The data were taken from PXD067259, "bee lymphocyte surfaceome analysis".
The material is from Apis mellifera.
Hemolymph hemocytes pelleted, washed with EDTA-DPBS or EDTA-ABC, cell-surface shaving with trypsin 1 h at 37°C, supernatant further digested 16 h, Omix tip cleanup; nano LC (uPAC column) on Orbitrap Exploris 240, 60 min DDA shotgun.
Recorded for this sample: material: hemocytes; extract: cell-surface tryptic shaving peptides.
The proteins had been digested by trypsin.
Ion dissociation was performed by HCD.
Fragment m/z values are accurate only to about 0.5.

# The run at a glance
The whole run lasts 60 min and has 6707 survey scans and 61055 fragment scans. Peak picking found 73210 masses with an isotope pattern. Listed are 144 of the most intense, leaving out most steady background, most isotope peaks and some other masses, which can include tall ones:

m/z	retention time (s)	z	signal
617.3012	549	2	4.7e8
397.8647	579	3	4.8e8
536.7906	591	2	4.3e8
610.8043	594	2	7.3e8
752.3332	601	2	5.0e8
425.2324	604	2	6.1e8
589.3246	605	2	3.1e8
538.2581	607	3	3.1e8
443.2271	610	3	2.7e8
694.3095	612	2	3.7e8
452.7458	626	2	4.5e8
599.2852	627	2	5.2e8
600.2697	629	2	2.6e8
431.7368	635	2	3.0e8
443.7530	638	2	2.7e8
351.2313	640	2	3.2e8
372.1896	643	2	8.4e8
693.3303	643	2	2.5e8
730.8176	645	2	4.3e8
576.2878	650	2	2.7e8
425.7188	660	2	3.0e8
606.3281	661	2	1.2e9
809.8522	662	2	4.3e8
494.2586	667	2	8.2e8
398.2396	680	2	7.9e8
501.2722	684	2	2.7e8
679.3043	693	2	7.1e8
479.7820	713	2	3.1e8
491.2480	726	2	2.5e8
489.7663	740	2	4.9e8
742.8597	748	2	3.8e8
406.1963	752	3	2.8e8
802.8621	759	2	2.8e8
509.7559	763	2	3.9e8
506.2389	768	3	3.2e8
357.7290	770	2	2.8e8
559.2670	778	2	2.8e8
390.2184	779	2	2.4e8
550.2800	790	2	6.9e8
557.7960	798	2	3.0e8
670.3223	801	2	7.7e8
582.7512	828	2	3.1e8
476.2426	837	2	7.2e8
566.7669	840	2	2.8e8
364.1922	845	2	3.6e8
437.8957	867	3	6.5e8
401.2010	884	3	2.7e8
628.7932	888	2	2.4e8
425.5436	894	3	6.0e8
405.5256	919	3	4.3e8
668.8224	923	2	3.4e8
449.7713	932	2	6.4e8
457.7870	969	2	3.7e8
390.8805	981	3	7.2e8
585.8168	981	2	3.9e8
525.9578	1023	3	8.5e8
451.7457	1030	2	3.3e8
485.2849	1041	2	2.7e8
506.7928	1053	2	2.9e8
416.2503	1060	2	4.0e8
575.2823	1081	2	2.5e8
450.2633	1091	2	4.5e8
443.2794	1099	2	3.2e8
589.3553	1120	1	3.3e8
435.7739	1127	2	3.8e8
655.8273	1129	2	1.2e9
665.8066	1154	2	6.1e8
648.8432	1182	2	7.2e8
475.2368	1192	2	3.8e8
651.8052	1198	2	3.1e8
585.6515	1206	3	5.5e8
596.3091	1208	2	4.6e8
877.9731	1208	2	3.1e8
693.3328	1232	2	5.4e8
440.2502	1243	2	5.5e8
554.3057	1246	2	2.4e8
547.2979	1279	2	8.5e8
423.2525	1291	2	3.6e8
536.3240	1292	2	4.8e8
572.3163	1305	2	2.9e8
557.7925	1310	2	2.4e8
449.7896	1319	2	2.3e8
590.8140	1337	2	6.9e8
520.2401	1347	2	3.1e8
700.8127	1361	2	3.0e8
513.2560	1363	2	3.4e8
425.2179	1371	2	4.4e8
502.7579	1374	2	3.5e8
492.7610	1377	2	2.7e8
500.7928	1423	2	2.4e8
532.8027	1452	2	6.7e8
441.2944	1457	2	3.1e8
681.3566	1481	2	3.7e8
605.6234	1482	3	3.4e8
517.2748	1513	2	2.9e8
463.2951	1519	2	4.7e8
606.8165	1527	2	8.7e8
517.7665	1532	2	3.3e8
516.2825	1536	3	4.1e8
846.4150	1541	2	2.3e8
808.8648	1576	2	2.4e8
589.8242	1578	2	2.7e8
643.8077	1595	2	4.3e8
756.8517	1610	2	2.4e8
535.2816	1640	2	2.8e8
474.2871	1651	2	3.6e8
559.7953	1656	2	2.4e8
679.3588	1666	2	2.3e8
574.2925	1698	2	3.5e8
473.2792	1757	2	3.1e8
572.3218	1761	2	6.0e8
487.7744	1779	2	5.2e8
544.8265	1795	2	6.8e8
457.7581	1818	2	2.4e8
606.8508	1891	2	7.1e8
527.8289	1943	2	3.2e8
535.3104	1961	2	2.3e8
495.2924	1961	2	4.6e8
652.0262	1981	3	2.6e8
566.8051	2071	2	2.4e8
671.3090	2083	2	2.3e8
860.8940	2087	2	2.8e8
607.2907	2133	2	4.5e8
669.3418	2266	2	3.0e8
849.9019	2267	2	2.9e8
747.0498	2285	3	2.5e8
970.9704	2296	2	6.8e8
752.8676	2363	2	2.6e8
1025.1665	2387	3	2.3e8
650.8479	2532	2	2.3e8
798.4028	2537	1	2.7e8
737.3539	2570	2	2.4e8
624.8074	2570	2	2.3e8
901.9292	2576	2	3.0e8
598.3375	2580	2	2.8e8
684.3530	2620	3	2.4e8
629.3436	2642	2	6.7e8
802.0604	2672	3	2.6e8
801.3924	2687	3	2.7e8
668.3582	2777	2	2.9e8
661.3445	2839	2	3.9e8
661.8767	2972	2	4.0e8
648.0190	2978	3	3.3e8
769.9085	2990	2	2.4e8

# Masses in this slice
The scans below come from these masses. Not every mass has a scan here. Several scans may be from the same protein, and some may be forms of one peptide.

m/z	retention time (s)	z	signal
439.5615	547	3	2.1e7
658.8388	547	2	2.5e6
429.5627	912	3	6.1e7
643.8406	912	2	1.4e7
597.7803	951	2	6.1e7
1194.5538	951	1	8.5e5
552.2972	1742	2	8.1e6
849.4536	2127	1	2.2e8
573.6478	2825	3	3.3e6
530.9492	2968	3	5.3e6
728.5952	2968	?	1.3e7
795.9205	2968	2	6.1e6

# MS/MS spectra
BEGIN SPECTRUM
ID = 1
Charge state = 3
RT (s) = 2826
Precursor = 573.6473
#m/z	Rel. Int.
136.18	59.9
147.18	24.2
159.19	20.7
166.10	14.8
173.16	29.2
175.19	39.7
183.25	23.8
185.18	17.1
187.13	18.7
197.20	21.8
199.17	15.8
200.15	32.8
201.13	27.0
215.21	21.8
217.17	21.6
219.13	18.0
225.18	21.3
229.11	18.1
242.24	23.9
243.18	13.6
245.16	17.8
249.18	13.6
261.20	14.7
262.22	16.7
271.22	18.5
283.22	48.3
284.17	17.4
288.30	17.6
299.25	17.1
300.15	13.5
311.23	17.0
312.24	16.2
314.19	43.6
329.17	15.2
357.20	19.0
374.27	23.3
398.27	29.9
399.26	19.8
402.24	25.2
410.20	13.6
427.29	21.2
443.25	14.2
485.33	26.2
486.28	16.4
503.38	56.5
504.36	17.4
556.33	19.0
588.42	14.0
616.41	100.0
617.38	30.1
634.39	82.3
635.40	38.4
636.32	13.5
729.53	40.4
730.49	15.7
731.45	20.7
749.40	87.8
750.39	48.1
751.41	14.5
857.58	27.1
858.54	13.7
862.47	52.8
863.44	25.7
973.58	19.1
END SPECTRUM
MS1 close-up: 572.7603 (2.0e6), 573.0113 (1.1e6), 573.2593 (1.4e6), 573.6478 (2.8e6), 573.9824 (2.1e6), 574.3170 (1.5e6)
Suggested sequence: KGIVSMLQLDMTNIR (confidence 99%)
Source protein: Larval-specific very high density lipoprotein precursor (726182, A0A7M6UWP8)
Fragment annotation:
y1	175.19
y2	288.30
y3	402.24
y4	503.38
y5	634.39
y6	749.40
y7	862.47
b3	299.25
b4	398.27
b5	485.33
b6	616.41
b7	729.53
b8	857.58
y6-H2O	731.45
a6	588.42
a3 or y2-NH3	271.22
y4 iso1	504.36
b6 iso1	617.38
y5 iso1	635.40
b7 iso1	730.49
y6 iso1	750.39
b8 iso1	858.54
y7 iso1	863.44

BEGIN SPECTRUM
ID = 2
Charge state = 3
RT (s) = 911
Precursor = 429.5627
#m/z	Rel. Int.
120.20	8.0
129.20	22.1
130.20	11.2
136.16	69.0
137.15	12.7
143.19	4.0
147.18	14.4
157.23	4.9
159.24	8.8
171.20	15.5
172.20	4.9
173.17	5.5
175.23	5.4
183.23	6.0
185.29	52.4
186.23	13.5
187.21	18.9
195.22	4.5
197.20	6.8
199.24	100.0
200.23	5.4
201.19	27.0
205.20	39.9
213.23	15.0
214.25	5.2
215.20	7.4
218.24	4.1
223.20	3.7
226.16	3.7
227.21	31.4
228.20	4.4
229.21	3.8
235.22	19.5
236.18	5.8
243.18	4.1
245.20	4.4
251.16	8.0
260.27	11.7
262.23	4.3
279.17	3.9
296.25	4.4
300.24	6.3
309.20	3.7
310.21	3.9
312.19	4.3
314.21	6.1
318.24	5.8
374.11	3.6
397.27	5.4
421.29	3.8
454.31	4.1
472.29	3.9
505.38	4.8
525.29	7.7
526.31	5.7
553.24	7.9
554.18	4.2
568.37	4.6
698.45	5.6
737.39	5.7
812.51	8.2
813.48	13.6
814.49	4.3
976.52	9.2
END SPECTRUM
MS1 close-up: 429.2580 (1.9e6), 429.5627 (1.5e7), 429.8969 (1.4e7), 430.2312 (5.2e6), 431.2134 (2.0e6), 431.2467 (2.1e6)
Suggested sequence: LVVYDENGHLK (confidence 99%)
Source protein: Larval-specific very high density lipoprotein precursor (726182, A0A7M6UWP8)
Fragment annotation:
y1	147.18
y2	260.27
y3	397.27
y3²⁺	199.24
y4	454.31
y5	568.37
y7	812.51
b2	213.23
b3	312.19
y1-H2O	129.20
y2-NH3	243.18
b2-H2O	195.22
a2	185.29
immonium Y	136.16

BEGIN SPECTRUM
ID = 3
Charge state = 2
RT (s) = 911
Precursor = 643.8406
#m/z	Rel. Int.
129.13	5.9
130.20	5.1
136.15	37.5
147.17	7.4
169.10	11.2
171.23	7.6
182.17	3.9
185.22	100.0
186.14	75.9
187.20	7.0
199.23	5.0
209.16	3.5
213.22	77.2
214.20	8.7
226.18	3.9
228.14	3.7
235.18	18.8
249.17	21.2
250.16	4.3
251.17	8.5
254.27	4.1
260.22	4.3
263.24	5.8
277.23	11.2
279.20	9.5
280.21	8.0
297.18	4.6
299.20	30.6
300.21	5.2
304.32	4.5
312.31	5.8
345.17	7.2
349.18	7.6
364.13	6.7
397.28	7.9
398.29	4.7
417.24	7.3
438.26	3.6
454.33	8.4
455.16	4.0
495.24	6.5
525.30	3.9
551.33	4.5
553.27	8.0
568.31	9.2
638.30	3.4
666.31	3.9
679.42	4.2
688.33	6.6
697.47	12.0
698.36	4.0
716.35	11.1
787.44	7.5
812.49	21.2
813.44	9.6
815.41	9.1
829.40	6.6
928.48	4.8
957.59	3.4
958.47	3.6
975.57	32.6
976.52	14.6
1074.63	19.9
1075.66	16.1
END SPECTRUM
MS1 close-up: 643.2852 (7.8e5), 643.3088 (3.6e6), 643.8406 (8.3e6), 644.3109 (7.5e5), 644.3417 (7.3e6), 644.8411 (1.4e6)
Same neutral mass as scan 2, in a different charge state and at about the same time. Recurring here: scan 2's b2, b3, y1, y2, y3, y4, y5 and y7.
Suggested sequence: LVVYDENGHLK (confidence 99%)
Source protein: Larval-specific very high density lipoprotein precursor (726182, A0A7M6UWP8)
Fragment annotation:
y1	147.17
y2	260.22
y3	397.28
y4	454.33
y5	568.31
y6	697.47
y7	812.49
y8	975.57
y9	1074.63
b2	213.22
b3	312.31
y1-H2O	129.13
y5-NH3	551.33
y6-H2O	679.42
y8-H2O	957.59
y8-NH3	958.47
b7-H2O	815.41
a2	185.22
immonium Y	136.15
y6 iso1	698.36
y7 iso1	813.44
y8 iso1	976.52
y9 iso1	1075.66

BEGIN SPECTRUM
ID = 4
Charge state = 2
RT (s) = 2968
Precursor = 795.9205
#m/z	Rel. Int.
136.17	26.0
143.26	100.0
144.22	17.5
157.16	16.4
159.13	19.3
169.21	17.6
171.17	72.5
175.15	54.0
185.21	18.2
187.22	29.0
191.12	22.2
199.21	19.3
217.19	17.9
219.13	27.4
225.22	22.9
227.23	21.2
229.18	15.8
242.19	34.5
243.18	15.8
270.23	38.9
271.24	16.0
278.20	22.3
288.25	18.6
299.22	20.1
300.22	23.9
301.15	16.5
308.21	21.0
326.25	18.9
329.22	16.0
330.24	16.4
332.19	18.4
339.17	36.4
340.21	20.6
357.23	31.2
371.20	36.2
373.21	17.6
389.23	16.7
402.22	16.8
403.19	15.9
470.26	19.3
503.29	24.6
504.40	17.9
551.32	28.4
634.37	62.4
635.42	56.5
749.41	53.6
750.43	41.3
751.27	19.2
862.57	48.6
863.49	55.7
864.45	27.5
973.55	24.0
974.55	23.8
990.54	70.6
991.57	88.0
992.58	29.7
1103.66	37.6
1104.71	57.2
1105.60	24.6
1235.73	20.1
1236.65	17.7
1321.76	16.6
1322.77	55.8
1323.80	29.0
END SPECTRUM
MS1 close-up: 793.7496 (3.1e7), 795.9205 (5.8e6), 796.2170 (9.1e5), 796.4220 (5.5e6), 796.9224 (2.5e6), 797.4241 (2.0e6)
Relative to scan 1, the neutral mass is about 128.09 Da lighter. Shared peaks include scan 1's y1, y2, y3, y4, y5, y6 and y7. Shifted by that mass: that scan's b3 to 171.17 (b2 here), b4 to 270.23 (b3 here), b5 to 357.23 (b4 here).
Suggested sequence: GIVSMLQLDMTNIR (confidence 99%)
Source protein: Larval-specific very high density lipoprotein precursor (726182, A0A7M6UWP8)
Fragment annotation:
y1	175.15
y2	288.25
y3	402.22
y4	503.29
y5	634.37
y6	749.41
y7	862.57
y8	990.54
y9	1103.66
y11	1321.76
b2	171.17
b3	270.23
b4	357.23
y1-H2O	157.16
y8-NH3	973.55
b4-H2O	339.17
b5-H2O	470.26
a2	143.26
a3	242.19
a4	329.22

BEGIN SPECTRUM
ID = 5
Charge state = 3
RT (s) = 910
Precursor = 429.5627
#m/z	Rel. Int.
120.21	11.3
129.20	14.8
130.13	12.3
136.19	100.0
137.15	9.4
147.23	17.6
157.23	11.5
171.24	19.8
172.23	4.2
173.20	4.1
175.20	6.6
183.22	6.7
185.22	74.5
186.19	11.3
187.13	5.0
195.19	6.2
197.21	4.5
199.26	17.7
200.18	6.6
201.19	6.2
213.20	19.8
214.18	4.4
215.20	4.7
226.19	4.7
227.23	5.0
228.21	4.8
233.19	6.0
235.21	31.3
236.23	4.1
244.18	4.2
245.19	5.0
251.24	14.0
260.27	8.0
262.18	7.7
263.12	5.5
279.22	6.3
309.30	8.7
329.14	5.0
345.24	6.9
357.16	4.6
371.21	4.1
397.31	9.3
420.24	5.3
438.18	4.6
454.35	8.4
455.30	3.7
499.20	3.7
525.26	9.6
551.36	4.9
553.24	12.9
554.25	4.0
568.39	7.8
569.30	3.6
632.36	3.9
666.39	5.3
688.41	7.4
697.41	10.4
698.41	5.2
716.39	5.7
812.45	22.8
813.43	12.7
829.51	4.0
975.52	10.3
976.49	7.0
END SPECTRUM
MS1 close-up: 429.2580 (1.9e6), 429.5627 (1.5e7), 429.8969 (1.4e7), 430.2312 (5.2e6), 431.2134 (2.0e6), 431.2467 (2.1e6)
Same precursor as scan 2 and at about the same time. Shared peaks include that scan's b2, y1, y2, y3, y3²⁺, y4, y5 and y7.
Suggested sequence: LVVYDENGHLK (confidence 99%)
Source protein: Larval-specific very high density lipoprotein precursor (726182, A0A7M6UWP8)
Fragment annotation:
y1	147.23
y2	260.27
y3	397.31
y3²⁺	199.26
y4	454.35
y5	568.39
y6	697.41
y7	812.45
y8	975.52
b2	213.20
y1-H2O	129.20
y5-NH3	551.36
b2-H2O	195.19
a2	185.22
immonium Y	136.19
y5 iso1	569.30
y6 iso1	698.41
y7 iso1	813.43
y8 iso1	976.49

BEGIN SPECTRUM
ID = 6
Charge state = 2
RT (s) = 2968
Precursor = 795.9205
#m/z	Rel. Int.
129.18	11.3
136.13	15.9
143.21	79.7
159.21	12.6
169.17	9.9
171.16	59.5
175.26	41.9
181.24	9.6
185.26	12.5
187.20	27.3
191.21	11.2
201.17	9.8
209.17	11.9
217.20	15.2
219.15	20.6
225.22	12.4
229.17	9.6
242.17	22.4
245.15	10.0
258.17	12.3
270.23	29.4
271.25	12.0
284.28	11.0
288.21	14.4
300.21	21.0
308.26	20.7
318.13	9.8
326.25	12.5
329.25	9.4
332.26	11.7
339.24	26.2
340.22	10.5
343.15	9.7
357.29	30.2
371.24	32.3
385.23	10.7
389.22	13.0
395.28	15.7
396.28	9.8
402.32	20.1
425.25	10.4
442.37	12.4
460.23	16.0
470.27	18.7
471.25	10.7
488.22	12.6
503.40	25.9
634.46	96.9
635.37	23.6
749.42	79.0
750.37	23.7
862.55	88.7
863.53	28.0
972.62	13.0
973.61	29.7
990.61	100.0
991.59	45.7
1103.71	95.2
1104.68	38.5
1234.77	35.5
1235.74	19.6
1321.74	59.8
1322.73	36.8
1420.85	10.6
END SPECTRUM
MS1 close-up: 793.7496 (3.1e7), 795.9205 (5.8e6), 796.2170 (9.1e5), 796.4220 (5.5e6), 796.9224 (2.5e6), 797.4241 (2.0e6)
The same precursor as scan 4 and at about the same time. The peaks in common include that scan's y3, y4, y5, y6, y7, y8, y9 and y11.
Suggested sequence: GIVSMLQLDMTNIR (confidence 99%)
Source protein: Larval-specific very high density lipoprotein precursor (726182, A0A7M6UWP8)
Fragment annotation:
y1	175.26
y2	288.21
y3	402.32
y4	503.40
y5	634.46
y6	749.42
y7	862.55
y8	990.61
y9	1103.71
y10	1234.77
y11	1321.74
y12	1420.85
b2	171.16
b3	270.23
b4	357.29
b5	488.22
y3-NH3	385.23
y8-H2O	972.62
y8-NH3	973.61
b4-H2O	339.24
b5-H2O	470.27
a2	143.21
a3	242.17
a4	329.25
y5 iso1	635.37
y6 iso1	750.37
y7 iso1	863.53
y8 iso1	991.59
y9 iso1	1104.68
y10 iso1	1235.74
y11 iso1	1322.73

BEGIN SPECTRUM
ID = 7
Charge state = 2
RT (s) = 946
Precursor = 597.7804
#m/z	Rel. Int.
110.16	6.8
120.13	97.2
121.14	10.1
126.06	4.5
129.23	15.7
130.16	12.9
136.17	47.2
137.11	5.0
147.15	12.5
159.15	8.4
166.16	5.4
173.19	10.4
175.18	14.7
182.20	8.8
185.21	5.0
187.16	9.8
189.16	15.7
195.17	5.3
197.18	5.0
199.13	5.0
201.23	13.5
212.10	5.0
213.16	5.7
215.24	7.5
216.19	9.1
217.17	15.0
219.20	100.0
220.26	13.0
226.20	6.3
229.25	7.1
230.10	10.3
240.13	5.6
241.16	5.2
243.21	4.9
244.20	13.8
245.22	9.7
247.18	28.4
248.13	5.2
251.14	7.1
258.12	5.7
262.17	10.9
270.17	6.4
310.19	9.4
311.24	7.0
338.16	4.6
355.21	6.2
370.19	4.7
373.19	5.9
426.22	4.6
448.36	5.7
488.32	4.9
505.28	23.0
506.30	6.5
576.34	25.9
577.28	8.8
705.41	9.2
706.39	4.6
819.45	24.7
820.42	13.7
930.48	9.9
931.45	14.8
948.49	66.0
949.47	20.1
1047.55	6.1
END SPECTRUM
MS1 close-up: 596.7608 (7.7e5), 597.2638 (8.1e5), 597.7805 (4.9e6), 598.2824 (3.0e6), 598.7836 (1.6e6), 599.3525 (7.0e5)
Suggested sequence: FVENEAGWSR (confidence 99%)
Source protein: Larval-specific very high density lipoprotein precursor (726182, A0A7M6UWP8)
Fragment annotation:
y1	175.18
y2	262.17
y3	448.36
y4	505.28
y5	576.34
y6	705.41
y7	819.45
y8	948.49
y9	1047.55
b2	247.18
y2-H2O	244.20
y4-NH3	488.32
y8-H2O	930.48
y8-NH3	931.45
b2-H2O	229.25
a2	219.20
immonium W	159.15
y4 iso1	506.30
y5 iso1	577.28
y6 iso1	706.39
y7 iso1	820.42
y8 iso1	949.47

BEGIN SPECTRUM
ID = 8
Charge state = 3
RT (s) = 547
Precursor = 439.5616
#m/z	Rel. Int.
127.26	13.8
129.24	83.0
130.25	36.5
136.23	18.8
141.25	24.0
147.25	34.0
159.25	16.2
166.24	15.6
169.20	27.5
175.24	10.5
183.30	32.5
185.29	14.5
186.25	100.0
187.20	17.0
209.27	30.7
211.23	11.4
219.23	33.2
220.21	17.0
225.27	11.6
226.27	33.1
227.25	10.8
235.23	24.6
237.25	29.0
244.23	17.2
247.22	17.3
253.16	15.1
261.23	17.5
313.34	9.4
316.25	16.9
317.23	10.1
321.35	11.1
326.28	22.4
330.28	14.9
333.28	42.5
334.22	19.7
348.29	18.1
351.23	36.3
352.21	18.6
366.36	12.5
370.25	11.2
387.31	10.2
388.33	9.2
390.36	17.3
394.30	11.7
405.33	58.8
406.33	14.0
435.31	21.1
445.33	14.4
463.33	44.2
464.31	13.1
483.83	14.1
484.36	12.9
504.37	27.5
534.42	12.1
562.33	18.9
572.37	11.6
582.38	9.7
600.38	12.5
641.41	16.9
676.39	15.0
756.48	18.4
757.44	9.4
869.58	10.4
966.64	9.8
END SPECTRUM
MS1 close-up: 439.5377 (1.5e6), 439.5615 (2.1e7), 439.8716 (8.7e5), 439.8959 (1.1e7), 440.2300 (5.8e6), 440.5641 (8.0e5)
Suggested sequence: NVHPLDHVGSNK (confidence 99%)
Source protein: Larval-specific very high density lipoprotein precursor (726182, A0A7M6UWP8)
Fragment annotation:
y1	147.25
y2	261.23
y3	348.29
y4	405.33
y5	504.37
y6	641.41
y6²⁺	321.35
y7	756.48
y8	869.58
y8²⁺	435.31
y9	966.64
y9²⁺	483.83
b3	351.23
b6	676.39
y1-H2O	129.24
y2-NH3	244.23
y4-H2O	387.31
b3-H2O	333.28
a2	186.25
y4 iso1	406.33
y7 iso1	757.44

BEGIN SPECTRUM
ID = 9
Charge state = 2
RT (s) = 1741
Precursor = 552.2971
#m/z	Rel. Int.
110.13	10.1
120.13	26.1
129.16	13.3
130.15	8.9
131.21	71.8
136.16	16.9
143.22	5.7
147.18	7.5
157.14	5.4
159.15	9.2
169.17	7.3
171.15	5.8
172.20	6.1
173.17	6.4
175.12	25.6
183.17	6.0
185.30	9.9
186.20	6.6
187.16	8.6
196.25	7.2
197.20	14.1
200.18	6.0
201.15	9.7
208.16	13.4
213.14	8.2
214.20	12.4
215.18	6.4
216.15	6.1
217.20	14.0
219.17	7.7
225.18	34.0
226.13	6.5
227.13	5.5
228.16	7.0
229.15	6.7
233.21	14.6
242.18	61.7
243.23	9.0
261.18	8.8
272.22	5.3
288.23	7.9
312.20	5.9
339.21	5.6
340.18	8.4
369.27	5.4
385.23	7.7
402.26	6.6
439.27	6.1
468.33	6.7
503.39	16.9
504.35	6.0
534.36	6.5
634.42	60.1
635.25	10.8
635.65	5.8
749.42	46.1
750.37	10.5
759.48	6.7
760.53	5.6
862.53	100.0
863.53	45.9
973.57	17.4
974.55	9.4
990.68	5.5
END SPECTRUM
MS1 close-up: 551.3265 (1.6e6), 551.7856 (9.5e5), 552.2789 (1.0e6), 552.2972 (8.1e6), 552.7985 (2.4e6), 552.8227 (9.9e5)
Against scan 4, the neutral mass is about 487.25 Da lighter. The peaks in common include scan 4's y1, y2, y3, y4, y5, y6, y7 and y8.
Suggested sequence: LQLDMTNIR (confidence 99%)
Source protein: Larval-specific very high density lipoprotein precursor (726182, A0A7M6UWP8)
Fragment annotation:
y1	175.12
y2	288.23
y3	402.26
y4	503.39
y5	634.42
y6	749.42
y7	862.53
y8	990.68
b2	242.18
y1-H2O	157.14
y3-NH3	385.23
y8-NH3	973.57
b2-NH3	225.18
a2	214.20
y4 iso1	504.35
y5 iso1	635.25
y6 iso1	750.37
y7 iso1	863.53
y8-NH3 iso1	974.55

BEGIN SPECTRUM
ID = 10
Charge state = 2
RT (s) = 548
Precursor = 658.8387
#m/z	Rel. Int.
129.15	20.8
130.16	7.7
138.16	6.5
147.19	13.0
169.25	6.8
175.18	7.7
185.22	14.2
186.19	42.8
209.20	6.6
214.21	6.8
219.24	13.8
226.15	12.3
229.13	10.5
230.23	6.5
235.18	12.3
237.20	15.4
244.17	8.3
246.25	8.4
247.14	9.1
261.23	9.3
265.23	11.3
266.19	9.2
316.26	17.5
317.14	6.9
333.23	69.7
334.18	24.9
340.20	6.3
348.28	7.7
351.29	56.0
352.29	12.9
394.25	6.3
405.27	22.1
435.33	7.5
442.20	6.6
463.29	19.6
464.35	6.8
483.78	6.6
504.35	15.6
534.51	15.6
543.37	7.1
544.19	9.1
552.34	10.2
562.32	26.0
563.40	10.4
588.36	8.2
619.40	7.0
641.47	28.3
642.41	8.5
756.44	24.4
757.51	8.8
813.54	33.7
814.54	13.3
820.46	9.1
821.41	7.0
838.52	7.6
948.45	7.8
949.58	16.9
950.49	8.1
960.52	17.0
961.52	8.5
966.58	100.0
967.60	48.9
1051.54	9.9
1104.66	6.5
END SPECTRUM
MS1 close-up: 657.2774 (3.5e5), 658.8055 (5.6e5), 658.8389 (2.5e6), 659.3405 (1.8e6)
Same neutral mass as scan 8, at another charge and at about the same time. Shared peaks include scan 8's y3, y4, y5, y6, y7, y8²⁺, y9 and y9²⁺.
Suggested sequence: NVHPLDHVGSNK (confidence 99%)
Source protein: Larval-specific very high density lipoprotein precursor (726182, A0A7M6UWP8)
Fragment annotation:
y1	147.19
y2	261.23
y3	348.28
y4	405.27
y5	504.35
y6	641.47
y7	756.44
y8²⁺	435.33
y9	966.58
y9²⁺	483.78
y10²⁺	552.34
b2	214.21
b3	351.29
b7	813.54
y1-H2O	129.15
y2-NH3	244.17
y9-H2O	948.45
y9-NH3	949.58
b3-H2O	333.23
b5-H2O	543.37
a2	186.19
b3 iso1	352.29
y6 iso1	642.41
y7 iso1	757.51
b7 iso1	814.54
y9-NH3 iso1	950.49
y9 iso1	967.60

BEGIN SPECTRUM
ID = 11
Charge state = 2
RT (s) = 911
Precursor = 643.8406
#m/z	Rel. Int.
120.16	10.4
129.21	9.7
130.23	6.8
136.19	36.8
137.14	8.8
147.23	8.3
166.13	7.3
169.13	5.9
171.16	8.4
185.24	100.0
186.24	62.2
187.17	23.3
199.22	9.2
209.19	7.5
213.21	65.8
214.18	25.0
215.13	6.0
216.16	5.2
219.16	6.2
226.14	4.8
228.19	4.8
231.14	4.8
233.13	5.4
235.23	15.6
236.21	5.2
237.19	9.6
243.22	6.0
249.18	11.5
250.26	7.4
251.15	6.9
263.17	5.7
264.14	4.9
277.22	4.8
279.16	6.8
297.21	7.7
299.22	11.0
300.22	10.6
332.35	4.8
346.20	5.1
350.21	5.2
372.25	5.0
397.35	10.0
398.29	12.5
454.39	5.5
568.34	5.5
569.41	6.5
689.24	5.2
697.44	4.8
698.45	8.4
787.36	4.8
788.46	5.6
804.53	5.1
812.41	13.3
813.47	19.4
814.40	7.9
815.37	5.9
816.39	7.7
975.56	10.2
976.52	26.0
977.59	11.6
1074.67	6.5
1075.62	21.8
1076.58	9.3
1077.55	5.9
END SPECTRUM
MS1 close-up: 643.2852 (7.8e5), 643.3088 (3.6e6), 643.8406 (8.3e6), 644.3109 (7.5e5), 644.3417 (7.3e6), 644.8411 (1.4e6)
The same precursor as scan 3 and at about the same time. Recurring here: that scan's y1, y3, y4, y5, y6, y7, y8 and y9.
Suggested sequence: LVVYDENGHLK (confidence 99%)
Source protein: Larval-specific very high density lipoprotein precursor (726182, A0A7M6UWP8)
Fragment annotation:
y1	147.23
y3	397.35
y4	454.39
y5	568.34
y6	697.44
y7	812.41
y8	975.56
y9	1074.67
b2	213.21
y1-H2O	129.21
y2-NH3	243.22
b7-NH3	816.39
a2	185.24
immonium Y	136.19

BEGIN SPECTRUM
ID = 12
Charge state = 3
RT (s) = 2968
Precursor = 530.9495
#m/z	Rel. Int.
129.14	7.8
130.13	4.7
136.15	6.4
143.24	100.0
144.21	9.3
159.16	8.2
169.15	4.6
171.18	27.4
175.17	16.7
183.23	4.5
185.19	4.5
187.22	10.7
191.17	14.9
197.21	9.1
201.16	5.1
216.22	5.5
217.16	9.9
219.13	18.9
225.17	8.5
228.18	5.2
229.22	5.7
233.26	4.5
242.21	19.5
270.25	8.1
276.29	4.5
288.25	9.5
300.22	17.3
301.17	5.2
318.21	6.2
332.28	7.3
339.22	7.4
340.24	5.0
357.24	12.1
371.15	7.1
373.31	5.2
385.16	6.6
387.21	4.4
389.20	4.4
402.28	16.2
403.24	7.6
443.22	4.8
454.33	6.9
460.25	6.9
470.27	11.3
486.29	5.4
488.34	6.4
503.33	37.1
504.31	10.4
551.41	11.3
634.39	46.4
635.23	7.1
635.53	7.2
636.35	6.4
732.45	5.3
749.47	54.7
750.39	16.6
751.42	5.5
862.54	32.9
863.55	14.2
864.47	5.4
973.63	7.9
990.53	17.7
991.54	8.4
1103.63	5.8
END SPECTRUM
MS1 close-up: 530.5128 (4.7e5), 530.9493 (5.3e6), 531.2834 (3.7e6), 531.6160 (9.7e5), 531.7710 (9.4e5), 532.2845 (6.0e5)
Same neutral mass as scan 4, in a different charge state and at about the same time. Shared peaks include scan 4's y2, y3, y4, y5, y6, y7, y8 and y9.
Suggested sequence: GIVSMLQLDMTNIR (confidence 99%)
Source protein: Larval-specific very high density lipoprotein precursor (726182, A0A7M6UWP8)
Fragment annotation:
y1	175.17
y2	288.25
y3	402.28
y4	503.33
y5	634.39
y6	749.47
y7	862.54
y8	990.53
y9	1103.63
b2	171.18
b3	270.25
b4	357.24
b5	488.34
y4-NH3	486.29
y6-NH3	732.45
b4-H2O	339.22
a2	143.24
a3	242.21
b5-H2O or b9-H2O²⁺	470.27
y4 iso1	504.31
y5 iso1	635.23
y6 iso1	750.39
y7 iso1	863.55
y8 iso1	991.54

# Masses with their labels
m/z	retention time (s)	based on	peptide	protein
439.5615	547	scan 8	NVHPLDHVGSNK	Larval-specific very high density lipoprotein precursor (A0A7M6UWP8)
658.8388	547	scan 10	NVHPLDHVGSNK	Larval-specific very high density lipoprotein precursor (A0A7M6UWP8)
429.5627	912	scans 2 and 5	LVVYDENGHLK	Larval-specific very high density lipoprotein precursor (A0A7M6UWP8)
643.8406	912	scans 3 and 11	LVVYDENGHLK	Larval-specific very high density lipoprotein precursor (A0A7M6UWP8)
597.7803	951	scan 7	FVENEAGWSR	Larval-specific very high density lipoprotein precursor (A0A7M6UWP8)
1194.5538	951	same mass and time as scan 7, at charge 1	FVENEAGWSR	Larval-specific very high density lipoprotein precursor (A0A7M6UWP8)
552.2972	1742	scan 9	LQLDMTNIR	Larval-specific very high density lipoprotein precursor (A0A7M6UWP8)
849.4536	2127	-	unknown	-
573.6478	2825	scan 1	KGIVSMLQLDMTNIR	Larval-specific very high density lipoprotein precursor (A0A7M6UWP8)
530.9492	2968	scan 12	GIVSMLQLDMTNIR	Larval-specific very high density lipoprotein precursor (A0A7M6UWP8)
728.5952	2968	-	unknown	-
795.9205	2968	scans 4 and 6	GIVSMLQLDMTNIR	Larval-specific very high density lipoprotein precursor (A0A7M6UWP8)

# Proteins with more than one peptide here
- Scans 1, 2, 3, 4, 5, 6, 7, 8, 9, 10, 11 and 12: 6 peptides of Larval-specific very high density lipoprotein precursor (726182, A0A7M6UWP8). These scans cover residues 108-118, 122-131, 135-149 and 175-186 of its 1507 residues.